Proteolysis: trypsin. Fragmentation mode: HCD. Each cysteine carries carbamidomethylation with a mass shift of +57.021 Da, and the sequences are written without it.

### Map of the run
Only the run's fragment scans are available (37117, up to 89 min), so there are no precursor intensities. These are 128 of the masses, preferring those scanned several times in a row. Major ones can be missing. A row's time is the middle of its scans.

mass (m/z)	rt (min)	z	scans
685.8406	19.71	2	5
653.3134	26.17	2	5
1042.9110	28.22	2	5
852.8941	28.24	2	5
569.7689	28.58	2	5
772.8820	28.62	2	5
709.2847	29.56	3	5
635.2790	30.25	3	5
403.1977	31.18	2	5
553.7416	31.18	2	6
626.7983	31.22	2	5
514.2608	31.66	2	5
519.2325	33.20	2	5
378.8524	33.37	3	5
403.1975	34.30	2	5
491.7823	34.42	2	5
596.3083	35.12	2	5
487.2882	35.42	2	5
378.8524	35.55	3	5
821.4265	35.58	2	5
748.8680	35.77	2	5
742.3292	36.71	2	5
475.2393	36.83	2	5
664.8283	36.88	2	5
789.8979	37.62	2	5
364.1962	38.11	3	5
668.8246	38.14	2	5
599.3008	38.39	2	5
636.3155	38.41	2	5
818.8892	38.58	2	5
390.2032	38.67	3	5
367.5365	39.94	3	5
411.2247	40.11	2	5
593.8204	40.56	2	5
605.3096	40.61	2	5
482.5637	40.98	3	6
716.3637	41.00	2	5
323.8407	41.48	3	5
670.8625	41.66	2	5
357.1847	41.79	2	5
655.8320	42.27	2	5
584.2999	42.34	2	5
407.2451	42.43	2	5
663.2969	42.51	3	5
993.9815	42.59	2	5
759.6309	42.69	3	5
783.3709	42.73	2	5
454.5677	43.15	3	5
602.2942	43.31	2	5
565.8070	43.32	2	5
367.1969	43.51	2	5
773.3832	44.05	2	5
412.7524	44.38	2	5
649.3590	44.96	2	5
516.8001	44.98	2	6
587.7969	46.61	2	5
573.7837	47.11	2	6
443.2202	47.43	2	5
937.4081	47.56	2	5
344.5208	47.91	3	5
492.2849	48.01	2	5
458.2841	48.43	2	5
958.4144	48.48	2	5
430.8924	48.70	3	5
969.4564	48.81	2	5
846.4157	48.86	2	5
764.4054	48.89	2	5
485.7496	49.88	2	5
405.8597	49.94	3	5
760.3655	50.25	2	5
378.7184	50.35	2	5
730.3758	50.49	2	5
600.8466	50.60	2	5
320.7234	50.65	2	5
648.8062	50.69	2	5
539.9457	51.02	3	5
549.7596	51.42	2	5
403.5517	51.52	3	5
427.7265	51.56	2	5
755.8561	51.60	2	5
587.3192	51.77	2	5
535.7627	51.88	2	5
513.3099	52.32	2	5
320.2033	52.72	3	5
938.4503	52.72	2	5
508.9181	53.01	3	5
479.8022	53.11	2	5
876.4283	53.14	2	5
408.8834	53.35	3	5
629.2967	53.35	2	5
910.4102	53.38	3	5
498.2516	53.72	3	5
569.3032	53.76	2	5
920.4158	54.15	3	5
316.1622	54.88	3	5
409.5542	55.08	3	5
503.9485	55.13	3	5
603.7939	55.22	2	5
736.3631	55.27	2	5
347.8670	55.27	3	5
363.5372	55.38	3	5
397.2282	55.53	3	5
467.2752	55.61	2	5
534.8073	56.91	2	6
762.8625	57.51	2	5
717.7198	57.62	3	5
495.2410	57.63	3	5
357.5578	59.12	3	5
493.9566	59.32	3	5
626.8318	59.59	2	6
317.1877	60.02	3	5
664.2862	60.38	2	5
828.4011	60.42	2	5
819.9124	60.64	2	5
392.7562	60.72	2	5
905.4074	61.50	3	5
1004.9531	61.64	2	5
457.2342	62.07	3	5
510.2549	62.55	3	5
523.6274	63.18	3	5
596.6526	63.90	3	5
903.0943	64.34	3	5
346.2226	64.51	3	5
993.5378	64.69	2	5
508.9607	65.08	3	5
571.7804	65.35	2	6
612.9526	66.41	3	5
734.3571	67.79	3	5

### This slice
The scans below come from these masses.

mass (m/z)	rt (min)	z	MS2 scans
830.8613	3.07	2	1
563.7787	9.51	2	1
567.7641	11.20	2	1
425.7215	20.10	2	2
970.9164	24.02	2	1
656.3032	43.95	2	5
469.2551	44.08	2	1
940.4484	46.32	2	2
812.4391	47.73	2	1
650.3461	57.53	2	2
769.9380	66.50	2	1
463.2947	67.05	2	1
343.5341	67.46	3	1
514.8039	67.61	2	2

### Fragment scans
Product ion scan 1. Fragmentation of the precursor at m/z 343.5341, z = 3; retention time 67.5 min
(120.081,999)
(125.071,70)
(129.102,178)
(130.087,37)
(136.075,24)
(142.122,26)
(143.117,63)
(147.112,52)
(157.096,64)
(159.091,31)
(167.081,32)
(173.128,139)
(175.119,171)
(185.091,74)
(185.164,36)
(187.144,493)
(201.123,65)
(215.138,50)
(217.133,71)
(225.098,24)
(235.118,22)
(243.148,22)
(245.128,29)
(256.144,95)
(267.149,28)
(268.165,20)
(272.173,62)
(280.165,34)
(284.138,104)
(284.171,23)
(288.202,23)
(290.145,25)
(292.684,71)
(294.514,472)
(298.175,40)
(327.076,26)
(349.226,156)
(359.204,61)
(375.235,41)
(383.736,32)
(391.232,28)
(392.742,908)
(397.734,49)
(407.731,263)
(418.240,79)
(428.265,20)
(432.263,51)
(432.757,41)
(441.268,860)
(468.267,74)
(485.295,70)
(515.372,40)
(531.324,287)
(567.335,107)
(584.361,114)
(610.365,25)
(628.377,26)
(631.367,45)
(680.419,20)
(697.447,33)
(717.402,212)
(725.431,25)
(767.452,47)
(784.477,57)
Peak assignments: 175.119 -> y1+ +R | 290.145 -> y2+ +D | 418.240 -> y3+ +K | 531.324 -> y4+ +L | 717.402 -> y5+ +W | 359.204 -> y5++ | 407.731 -> y6++ +P | 215.138 -> b2+ +TL | 187.144 -> a2+ | 428.265 -> internal-WLK | 159.091 -> imm(W)
Best match: TLPWLKDR (0.90)

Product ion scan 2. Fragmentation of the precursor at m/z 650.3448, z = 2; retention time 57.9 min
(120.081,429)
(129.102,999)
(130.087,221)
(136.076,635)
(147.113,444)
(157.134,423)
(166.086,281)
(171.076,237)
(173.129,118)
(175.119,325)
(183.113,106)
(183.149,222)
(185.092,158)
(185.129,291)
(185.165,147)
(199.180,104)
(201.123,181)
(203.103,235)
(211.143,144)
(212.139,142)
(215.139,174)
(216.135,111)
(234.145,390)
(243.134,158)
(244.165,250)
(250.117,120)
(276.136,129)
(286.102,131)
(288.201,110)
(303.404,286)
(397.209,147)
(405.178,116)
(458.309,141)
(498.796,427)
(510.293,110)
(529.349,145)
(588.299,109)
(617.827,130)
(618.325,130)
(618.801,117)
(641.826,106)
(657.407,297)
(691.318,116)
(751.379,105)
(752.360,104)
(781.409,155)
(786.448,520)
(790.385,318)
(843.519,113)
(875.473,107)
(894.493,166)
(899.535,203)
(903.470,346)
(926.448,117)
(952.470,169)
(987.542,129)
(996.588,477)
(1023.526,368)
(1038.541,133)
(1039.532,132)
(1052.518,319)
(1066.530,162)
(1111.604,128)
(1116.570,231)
Peak assignments: 175.119 -> y1+ +R | 288.201 -> y2+ +L | 458.309 -> y4+ +AV | 529.349 -> y5+ +A | 657.407 -> y6+ +Q | 786.448 -> y7+ +E | 899.535 -> y8+ +L | 996.588 -> y9+ +P | 498.796 -> y9++ | 1111.604 -> y10+ +D | 171.076 -> b2-H2O+ | 286.102 -> b3-H2O+ | 641.826 -> p-NH3++
Best match: STDPLEQAAVLR (0.90)

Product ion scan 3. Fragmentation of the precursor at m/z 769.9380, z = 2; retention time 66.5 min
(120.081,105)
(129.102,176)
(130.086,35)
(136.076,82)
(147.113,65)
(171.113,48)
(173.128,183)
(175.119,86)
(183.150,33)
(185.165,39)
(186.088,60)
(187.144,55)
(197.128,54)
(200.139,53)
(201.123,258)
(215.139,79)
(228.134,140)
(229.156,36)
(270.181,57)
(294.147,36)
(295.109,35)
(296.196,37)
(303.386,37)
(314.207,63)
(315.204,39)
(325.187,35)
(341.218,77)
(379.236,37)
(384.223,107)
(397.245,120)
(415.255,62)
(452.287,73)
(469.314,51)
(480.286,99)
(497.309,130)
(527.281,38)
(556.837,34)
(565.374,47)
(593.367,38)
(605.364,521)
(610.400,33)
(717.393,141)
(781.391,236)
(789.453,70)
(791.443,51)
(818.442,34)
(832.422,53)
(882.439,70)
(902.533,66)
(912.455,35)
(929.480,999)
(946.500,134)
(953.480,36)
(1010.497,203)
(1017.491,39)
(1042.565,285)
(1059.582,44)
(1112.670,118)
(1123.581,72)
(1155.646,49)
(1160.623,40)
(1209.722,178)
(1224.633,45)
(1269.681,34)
Peak assignments: 175.119 -> y1+ +R | 832.422 -> y9+ | 929.480 -> y10+ +P | 1042.565 -> y11+ +L | 1155.646 -> y12+ +I | 1269.681 -> y13+ +N | 270.181 -> b3+ +GVI | 384.223 -> b4+ +N | 497.309 -> b5+ +I | 912.455 -> y10-NH3+ | 480.286 -> b5-NH3+ | 593.367 -> b6-NH3+ | 129.102 -> a2+ | 469.314 -> a5+ | 341.218 -> internal-INI
Best match: GVINILPGSGSVVGNR (0.90)

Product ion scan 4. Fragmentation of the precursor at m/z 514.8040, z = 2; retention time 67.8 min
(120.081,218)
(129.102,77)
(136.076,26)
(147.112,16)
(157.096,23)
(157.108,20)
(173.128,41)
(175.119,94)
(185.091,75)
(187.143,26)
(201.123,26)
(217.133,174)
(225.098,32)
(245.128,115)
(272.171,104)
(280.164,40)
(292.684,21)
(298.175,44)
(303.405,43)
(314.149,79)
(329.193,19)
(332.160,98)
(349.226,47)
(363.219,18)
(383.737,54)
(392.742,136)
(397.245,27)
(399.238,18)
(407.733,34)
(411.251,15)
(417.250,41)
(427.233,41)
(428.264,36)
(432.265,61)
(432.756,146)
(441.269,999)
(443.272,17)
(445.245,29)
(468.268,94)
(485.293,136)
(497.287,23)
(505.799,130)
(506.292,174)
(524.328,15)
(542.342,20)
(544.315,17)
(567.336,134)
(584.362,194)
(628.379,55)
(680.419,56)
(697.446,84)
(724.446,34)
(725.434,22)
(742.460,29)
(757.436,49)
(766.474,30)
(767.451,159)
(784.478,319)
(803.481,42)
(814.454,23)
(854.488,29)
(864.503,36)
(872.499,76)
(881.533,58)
Peak assignments: 175.119 -> y1+ +R | 272.171 -> y2+ +P | 584.362 -> y6+ | 292.684 -> y6++ | 697.446 -> y7+ +L | 349.226 -> y7++ | 784.478 -> y8+ +S | 392.742 -> y8++ | 881.533 -> y9+ +P | 441.269 -> y9++ | 245.128 -> b2+ +FP | 332.160 -> b3+ +S | 445.245 -> b4+ +L | 757.436 -> b8+ | 854.488 -> b9+ +P | 567.336 -> y6-NH3+ | 680.419 -> y7-NH3+ | 766.474 -> y8-H2O+ | 767.451 -> y8-NH3+ | 383.737 -> y8-H2O++ | 864.503 -> y9-NH3+ | 432.265 -> y9-H2O++ | 432.756 -> y9-NH3++ | 314.149 -> b3-H2O+ | 427.233 -> b4-H2O+ | 217.133 -> a2+ | 505.799 -> p-H2O++ | 506.292 -> p-NH3++ | 120.081 -> imm(F)
Best match: FPSLAAVAPR (0.85)

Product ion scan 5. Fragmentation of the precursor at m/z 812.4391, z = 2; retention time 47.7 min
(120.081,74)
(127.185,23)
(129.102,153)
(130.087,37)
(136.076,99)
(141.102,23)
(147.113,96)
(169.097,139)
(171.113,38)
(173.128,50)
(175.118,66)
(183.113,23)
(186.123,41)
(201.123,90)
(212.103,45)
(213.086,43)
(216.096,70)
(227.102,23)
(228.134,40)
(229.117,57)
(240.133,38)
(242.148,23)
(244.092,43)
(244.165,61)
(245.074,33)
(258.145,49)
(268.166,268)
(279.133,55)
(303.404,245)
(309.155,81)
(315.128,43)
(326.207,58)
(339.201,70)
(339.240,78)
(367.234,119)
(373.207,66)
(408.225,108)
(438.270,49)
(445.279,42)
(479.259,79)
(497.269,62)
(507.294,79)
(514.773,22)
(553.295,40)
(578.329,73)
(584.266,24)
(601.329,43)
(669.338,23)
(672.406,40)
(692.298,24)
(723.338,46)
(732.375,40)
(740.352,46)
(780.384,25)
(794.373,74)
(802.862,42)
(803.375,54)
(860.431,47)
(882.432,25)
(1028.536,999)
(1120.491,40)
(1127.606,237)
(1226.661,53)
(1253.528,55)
Peak assignments: 147.113 -> y1+ +K | 445.279 -> y5+ | 672.406 -> y7+ +NI | 1028.536 -> y11+ | 514.773 -> y11++ | 1127.606 -> y12+ +V | 1226.661 -> y13+ +V | 497.269 -> b6+ | 129.102 -> y1-H2O+ | 130.087 -> y1-NH3+ | 201.123 -> y2-NH3+ | 212.103 -> b3-H2O+ | 309.155 -> b4-H2O+ | 479.259 -> b6-H2O+ | 578.329 -> b7-H2O+ | 228.134 -> internal-GVA | 240.133 -> internal-APA | 242.148 -> internal-VAA | 268.166 -> internal-PAV | 339.201 -> internal-APAV | 367.234 -> internal-PAVV | 584.266 -> internal-PSGDNI
Best match: ASAPAVVPSGDNIGVAAK (0.90)

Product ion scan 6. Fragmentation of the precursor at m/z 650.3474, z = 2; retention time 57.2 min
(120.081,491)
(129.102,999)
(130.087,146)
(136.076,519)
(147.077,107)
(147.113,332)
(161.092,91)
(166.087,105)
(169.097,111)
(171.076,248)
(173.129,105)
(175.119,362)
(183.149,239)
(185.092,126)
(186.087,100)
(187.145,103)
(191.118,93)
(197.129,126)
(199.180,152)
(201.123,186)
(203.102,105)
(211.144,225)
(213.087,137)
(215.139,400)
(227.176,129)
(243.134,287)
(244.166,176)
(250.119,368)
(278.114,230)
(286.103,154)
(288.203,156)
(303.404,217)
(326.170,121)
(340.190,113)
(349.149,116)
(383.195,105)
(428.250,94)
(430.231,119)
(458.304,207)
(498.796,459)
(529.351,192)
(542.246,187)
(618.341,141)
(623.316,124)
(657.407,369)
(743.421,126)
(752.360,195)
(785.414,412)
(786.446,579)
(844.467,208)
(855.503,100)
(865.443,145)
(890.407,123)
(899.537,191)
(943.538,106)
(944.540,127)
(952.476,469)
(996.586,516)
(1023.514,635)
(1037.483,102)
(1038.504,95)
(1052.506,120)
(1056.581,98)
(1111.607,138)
Same precursor as scan 2. The peaks in common include that scan's y4+, y5+, y6+, y7+, y8+, y9+, y9++ and y10+.
Peak assignments: 175.119 -> y1+ +R | 288.203 -> y2+ +L | 458.304 -> y4+ +AV | 529.351 -> y5+ +A | 657.407 -> y6+ +Q | 786.446 -> y7+ +E | 899.537 -> y8+ +L | 996.586 -> y9+ +P | 498.796 -> y9++ | 1111.607 -> y10+ +D | 171.076 -> b2-H2O+ | 286.103 -> b3-H2O+ | 161.092 -> a2+ | 326.170 -> internal-DPL | 340.190 -> internal-PLE
Best match: STDPLEQAAVLR (0.99)

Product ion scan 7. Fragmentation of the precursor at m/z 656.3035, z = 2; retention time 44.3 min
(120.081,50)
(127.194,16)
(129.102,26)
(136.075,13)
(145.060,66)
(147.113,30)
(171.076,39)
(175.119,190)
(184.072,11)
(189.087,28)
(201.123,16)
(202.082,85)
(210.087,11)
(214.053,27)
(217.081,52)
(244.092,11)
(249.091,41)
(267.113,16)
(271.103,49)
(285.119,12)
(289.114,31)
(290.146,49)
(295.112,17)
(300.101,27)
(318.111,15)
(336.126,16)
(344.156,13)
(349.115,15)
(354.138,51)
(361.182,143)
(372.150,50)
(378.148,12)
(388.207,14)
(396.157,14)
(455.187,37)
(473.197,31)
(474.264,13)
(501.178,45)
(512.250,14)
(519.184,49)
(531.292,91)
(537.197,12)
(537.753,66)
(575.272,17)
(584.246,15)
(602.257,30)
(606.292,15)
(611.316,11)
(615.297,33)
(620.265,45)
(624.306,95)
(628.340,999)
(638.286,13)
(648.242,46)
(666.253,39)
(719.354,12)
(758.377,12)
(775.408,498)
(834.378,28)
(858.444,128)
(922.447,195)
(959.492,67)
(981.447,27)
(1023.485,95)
Peak assignments: 175.119 -> y1+ +R | 290.146 -> y2+ +D | 361.182 -> y3+ +A | 474.264 -> y4+ +I | 531.292 -> y5+ +G | 628.340 -> y6+ +P | 775.408 -> y7+ +F | 388.207 -> y7++ | 922.447 -> y8+ +M(+15.99) | 1023.485 -> y9+ +T | 512.250 -> y9++ | 145.060 -> b2+ +SG | 202.082 -> b3+ +G | 289.114 -> b4+ +S | 537.197 -> b6+ +TM(+15.99) | 344.156 -> y3-NH3+ | 611.316 -> y6-NH3+ | 758.377 -> y7-NH3+ | 858.444 -> y8-CH4SO+ | 959.492 -> y9-CH4SO+ | 575.272 -> y11-H2O++ | 184.072 -> b3-H2O+ | 271.103 -> b4-H2O+ | 372.150 -> b5-H2O+ | 473.197 -> b6-CH4SO+ | 519.184 -> b6-H2O+ | 620.265 -> b7-CH4SO+ | 666.253 -> b7-H2O+ | 624.306 -> p-CH4SO++ | 171.076 -> internal-ST-H2O | 189.087 -> internal-ST | 249.091 -> internal-TM(+15.99) | 267.113 -> internal-M(+15.99)F-CO | 295.112 -> internal-M(+15.99)F | 378.148 -> internal-TM(+15.99)F-H2O | 396.157 -> internal-TM(+15.99)F | 120.081 -> imm(F)
Best match: SGGSTM(+15.99)FPGIADR (0.99)

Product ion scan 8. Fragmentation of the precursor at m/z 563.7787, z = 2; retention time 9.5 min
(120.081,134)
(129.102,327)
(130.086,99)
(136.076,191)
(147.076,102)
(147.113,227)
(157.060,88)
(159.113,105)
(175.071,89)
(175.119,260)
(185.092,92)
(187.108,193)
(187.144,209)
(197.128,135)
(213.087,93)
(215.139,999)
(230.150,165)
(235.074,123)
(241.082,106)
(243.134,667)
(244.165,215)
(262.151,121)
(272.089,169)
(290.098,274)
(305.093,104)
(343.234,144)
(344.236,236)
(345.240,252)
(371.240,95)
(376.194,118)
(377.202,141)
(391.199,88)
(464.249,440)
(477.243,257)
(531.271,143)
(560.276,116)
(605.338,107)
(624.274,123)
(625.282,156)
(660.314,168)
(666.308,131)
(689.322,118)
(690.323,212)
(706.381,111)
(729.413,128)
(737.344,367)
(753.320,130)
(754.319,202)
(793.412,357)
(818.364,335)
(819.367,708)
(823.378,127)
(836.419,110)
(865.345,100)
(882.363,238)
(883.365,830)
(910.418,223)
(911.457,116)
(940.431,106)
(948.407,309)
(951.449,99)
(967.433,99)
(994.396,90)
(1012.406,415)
Peak assignments: 147.113 -> y1+ +K | 244.165 -> y2+ +P | 391.199 -> y3+ +M(+15.99) | 605.338 -> y5+ +TL | 706.381 -> y6+ +T | 793.412 -> y7+ +S | 187.108 -> b2+ +VS | 129.102 -> y1-H2O+ | 130.086 -> y1-NH3+ | 729.413 -> y7-CH4SO+ | 159.113 -> a2+
Best match: VSM(+15.99)STTLM(+15.99)PK (0.90)

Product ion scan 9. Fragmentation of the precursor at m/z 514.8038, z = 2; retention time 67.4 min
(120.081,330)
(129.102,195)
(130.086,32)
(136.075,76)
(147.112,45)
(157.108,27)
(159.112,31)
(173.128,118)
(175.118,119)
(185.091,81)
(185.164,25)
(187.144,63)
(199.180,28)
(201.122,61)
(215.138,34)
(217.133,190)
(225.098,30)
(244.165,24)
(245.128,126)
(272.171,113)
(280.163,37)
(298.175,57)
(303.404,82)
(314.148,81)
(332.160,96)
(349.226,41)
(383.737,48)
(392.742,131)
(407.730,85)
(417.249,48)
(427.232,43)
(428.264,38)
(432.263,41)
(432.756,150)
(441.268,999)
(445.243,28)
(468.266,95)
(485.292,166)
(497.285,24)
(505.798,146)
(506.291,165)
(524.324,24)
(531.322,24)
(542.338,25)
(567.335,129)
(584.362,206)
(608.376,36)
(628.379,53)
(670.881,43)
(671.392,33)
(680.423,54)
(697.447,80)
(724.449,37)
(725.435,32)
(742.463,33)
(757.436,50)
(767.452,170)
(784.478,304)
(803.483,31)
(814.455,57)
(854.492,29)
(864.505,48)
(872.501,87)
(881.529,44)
The same precursor as scan 4 and at about the same time. Recurring here: scan 4's y2+, y6+, y7+, y7++, y8+, y8++, y9+ and y9++.
Peak assignments: 175.118 -> y1+ +R | 272.171 -> y2+ +P | 584.362 -> y6+ | 697.447 -> y7+ +L | 349.226 -> y7++ | 784.478 -> y8+ +S | 392.742 -> y8++ | 881.529 -> y9+ +P | 441.268 -> y9++ | 245.128 -> b2+ +FP | 332.160 -> b3+ +S | 445.243 -> b4+ +L | 757.436 -> b8+ | 854.492 -> b9+ +P | 157.108 -> y1-H2O+ | 567.335 -> y6-NH3+ | 680.423 -> y7-NH3+ | 767.452 -> y8-NH3+ | 383.737 -> y8-H2O++ | 864.505 -> y9-NH3+ | 432.263 -> y9-H2O++ | 432.756 -> y9-NH3++ | 314.148 -> b3-H2O+ | 427.232 -> b4-H2O+ | 217.133 -> a2+ | 505.798 -> p-H2O++ | 506.291 -> p-NH3++ | 120.081 -> imm(F)
Best match: FPSLAAVAPR (0.85)

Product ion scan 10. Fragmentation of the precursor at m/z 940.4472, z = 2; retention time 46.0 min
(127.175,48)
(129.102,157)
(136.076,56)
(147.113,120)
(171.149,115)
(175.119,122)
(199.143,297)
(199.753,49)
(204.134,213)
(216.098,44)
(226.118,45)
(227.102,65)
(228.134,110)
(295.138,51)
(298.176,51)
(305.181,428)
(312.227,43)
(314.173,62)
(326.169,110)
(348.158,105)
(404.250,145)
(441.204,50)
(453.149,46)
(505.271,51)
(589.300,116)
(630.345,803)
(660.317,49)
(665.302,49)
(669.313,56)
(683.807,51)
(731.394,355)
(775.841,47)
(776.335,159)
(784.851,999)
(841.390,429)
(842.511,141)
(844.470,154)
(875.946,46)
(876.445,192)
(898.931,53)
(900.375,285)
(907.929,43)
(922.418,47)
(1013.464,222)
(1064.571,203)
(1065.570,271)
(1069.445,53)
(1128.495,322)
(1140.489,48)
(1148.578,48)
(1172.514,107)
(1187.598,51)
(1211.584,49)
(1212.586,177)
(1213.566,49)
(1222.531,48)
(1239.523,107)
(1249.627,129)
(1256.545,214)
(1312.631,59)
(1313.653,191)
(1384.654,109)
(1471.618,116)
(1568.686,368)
Peak assignments: no ion series assigned
Best match: no confident match

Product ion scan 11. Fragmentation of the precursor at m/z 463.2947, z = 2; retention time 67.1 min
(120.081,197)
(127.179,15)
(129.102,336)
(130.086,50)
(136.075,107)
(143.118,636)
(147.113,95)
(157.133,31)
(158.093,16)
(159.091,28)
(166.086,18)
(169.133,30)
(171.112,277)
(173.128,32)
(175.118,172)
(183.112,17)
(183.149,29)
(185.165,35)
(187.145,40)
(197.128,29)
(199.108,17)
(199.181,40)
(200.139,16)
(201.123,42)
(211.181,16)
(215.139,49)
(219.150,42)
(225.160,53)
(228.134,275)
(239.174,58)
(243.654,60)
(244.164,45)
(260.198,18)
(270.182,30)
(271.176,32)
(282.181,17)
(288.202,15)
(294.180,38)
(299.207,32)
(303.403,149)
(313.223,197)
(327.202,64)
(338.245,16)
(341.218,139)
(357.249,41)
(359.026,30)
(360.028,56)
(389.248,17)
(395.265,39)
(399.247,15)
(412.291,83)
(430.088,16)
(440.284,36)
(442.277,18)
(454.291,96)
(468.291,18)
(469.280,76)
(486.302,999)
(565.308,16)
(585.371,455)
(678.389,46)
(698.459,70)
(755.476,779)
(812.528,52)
Peak assignments: 175.118 -> y1+ +R | 288.202 -> y2+ +L | 389.248 -> y3+ +T | 486.302 -> y4+ +P | 243.654 -> y4++ | 585.371 -> y5+ +V | 698.459 -> y6+ +L | 755.476 -> y7+ +G | 171.112 -> b2+ +GL | 228.134 -> b3+ +G | 341.218 -> b4+ +L | 440.284 -> b5+ +V | 158.093 -> y1-NH3+ | 271.176 -> y2-NH3+ | 468.291 -> y4-H2O+ | 469.280 -> y4-NH3+ | 143.118 -> a2+ | 200.139 -> a3+ | 313.223 -> a4+ | 412.291 -> a5+ | 454.291 -> p-H2O++ | 169.133 -> internal-VP-CO | 187.145 -> internal-TL-CO | 197.128 -> internal-VP | 199.108 -> internal-PT | 215.139 -> internal-TL | 270.182 -> internal-GLV
Best match: GLGLVPTLR (0.99)

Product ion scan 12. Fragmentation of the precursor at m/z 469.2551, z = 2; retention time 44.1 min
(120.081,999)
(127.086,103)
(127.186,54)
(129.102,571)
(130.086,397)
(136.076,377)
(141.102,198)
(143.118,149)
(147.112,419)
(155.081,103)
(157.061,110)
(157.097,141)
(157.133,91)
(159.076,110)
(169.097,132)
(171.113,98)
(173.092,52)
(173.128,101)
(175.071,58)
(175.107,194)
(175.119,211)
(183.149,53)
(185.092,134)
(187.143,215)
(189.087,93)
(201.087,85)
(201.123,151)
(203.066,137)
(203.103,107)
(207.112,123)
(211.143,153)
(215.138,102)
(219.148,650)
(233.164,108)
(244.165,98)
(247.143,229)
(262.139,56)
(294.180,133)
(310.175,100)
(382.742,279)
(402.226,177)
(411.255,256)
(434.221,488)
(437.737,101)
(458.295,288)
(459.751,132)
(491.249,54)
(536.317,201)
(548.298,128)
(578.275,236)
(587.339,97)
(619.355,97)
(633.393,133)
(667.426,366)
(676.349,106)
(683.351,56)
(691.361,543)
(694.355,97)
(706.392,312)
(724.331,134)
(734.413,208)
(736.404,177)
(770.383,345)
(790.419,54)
Peak assignments: 147.112 -> y1+ +K | 262.139 -> y2+ +D | 491.249 -> y5+ +ASA | 578.275 -> y6+ +S | 691.361 -> y7+ +L | 247.143 -> b2+ +FV | 129.102 -> y1-H2O+ | 130.086 -> y1-NH3+ | 219.148 -> a2+ | 120.081 -> imm(F)
Best match: FVLSASADK (0.99)

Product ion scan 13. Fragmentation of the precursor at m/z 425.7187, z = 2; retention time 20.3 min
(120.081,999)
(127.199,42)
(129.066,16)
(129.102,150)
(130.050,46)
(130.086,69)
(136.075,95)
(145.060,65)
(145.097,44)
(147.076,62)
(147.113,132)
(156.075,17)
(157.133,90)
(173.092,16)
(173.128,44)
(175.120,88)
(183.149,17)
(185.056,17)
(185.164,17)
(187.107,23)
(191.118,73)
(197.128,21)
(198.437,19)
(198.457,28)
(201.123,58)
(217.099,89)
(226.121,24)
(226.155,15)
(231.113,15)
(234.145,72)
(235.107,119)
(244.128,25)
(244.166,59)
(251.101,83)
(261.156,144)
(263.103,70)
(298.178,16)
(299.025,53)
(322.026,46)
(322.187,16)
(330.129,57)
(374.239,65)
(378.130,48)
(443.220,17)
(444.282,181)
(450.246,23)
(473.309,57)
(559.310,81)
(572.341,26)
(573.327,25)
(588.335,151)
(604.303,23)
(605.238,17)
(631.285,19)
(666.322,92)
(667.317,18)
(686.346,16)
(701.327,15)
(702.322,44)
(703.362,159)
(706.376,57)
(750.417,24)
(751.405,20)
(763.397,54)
Peak assignments: 147.113 -> y1+ +K | 261.156 -> y2+ +N | 374.239 -> y3+ +L | 473.309 -> y4+ +V | 588.335 -> y5+ +D | 703.362 -> y6+ +D | 263.103 -> b2+ +FD | 378.130 -> b3+ +D | 129.102 -> y1-H2O+ | 130.086 -> y1-NH3+ | 244.128 -> y2-NH3+ | 235.107 -> a2+ | 330.129 -> internal-DDV | 120.081 -> imm(F)
Best match: FDDVLNK (0.95)

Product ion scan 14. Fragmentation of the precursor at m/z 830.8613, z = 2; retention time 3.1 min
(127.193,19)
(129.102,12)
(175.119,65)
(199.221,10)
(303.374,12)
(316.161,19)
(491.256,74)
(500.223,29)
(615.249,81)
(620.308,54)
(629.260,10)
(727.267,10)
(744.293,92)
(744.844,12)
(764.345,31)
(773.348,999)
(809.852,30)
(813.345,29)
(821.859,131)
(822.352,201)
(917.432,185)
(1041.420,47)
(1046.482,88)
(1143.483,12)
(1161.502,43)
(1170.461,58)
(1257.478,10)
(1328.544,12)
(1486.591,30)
Peak assignments: 175.119 -> y1+ +R | 491.256 -> y5+ | 620.308 -> y6+ +E | 917.432 -> y9+ +PAE | 1046.482 -> y10+ +E | 1161.502 -> y11+ +D | 744.844 -> y15++ | 773.348 -> y16++ +G | 500.223 -> b6+ | 615.249 -> b7+ +D | 744.293 -> b8+ +E | 1041.420 -> b11+ +PAE | 1170.461 -> b12+ +E | 1257.478 -> b13+ +S | 629.260 -> b13++ | 1328.544 -> b14+ +A | 1486.591 -> b16+ +SA | 316.161 -> y3-NH3+ | 1143.483 -> y11-H2O+ | 764.345 -> y16-H2O++ | 727.267 -> b8-NH3+ | 821.859 -> p-H2O++ | 822.352 -> p-NH3++
Best match: DGGGGRDEPAEESASAR (0.99)

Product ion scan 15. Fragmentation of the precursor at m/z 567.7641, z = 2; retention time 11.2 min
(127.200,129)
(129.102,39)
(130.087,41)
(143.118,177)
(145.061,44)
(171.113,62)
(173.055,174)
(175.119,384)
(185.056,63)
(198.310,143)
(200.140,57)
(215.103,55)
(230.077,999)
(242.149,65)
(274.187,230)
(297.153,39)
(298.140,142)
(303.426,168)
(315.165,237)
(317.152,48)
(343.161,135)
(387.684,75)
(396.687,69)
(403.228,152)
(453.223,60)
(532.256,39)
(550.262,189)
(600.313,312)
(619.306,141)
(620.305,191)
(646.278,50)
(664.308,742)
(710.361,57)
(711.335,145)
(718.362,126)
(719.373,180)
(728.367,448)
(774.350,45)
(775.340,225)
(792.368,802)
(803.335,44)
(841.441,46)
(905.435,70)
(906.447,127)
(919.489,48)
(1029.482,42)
Peak assignments: 175.119 -> y1+ +R | 274.187 -> y2+ +V | 403.228 -> y3+ +E | 550.262 -> y4+ +M(+15.99) | 664.308 -> y5+ +N | 792.368 -> y6+ +Q | 396.687 -> y6++ | 173.055 -> b2+ +DG | 230.077 -> b3+ +G | 343.161 -> b4+ +L | 532.256 -> y4-H2O+ | 600.313 -> y5-CH4SO+ | 728.367 -> y6-CH4SO+ | 774.350 -> y6-H2O+ | 775.340 -> y6-NH3+ | 387.684 -> y6-H2O++ | 145.061 -> a2+ | 315.165 -> a4+ | 143.118 -> internal-GL-CO | 171.113 -> internal-GL | 242.149 -> internal-LQ
Best match: DGGLQNM(+15.99)EVR (0.99)

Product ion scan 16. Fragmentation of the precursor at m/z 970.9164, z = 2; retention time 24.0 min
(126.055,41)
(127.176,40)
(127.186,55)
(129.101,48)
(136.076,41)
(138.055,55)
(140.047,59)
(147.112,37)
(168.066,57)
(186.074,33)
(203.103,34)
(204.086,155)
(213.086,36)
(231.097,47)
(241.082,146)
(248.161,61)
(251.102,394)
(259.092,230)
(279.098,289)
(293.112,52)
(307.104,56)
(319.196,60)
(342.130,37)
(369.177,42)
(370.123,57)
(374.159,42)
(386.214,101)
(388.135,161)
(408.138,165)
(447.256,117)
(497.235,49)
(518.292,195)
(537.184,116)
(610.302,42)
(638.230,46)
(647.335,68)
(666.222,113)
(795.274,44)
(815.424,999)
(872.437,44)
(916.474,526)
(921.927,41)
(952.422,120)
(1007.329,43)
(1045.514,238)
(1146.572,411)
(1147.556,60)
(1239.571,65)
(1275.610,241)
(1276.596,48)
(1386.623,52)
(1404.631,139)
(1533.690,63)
Peak assignments: 147.112 -> y1+ +K | 248.161 -> y2+ +T | 319.196 -> y3+ +A | 447.256 -> y4+ +Q | 518.292 -> y5+ +A | 647.335 -> y6+ +E | 815.424 -> y8+ +PA | 916.474 -> y9+ +T | 1045.514 -> y10+ +E | 1146.572 -> y11+ +T | 1275.610 -> y12+ +E | 1404.631 -> y13+ +E | 1533.690 -> y14+ +E | 279.098 -> b2+ +DY | 408.138 -> b3+ +E | 537.184 -> b4+ +E | 666.222 -> b5+ +E | 795.274 -> b6+ +E | 129.101 -> y1-H2O+ | 1386.623 -> y13-H2O+ | 251.102 -> a2+ | 638.230 -> a5+ | 203.103 -> internal-ET-CO | 213.086 -> internal-ET-H2O | 231.097 -> internal-ET | 241.082 -> internal-EE-H2O | 259.092 -> internal-EE | 293.112 -> internal-YE | 369.177 -> internal-PAEA | 370.123 -> internal-EEE-H2O | 388.135 -> internal-EEE | 497.235 -> internal-PAEAQ | 136.076 -> imm(Y)
Best match: DYEEEETETPAEAQATK (0.99)

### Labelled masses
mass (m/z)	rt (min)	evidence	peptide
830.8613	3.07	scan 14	DGGGGRDEPAEESASAR
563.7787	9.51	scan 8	VSM(+15.99)STTLM(+15.99)PK
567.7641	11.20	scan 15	DGGLQNM(+15.99)EVR
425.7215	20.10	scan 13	FDDVLNK
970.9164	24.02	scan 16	DYEEEETETPAEAQATK
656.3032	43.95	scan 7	SGGSTM(+15.99)FPGIADR
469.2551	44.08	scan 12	FVLSASADK
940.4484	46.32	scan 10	unassigned
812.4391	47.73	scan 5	ASAPAVVPSGDNIGVAAK
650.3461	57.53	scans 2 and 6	STDPLEQAAVLR
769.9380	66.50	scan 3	GVINILPGSGSVVGNR
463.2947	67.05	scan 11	GLGLVPTLR
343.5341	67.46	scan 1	TLPWLKDR
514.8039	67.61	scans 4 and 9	FPSLAAVAPR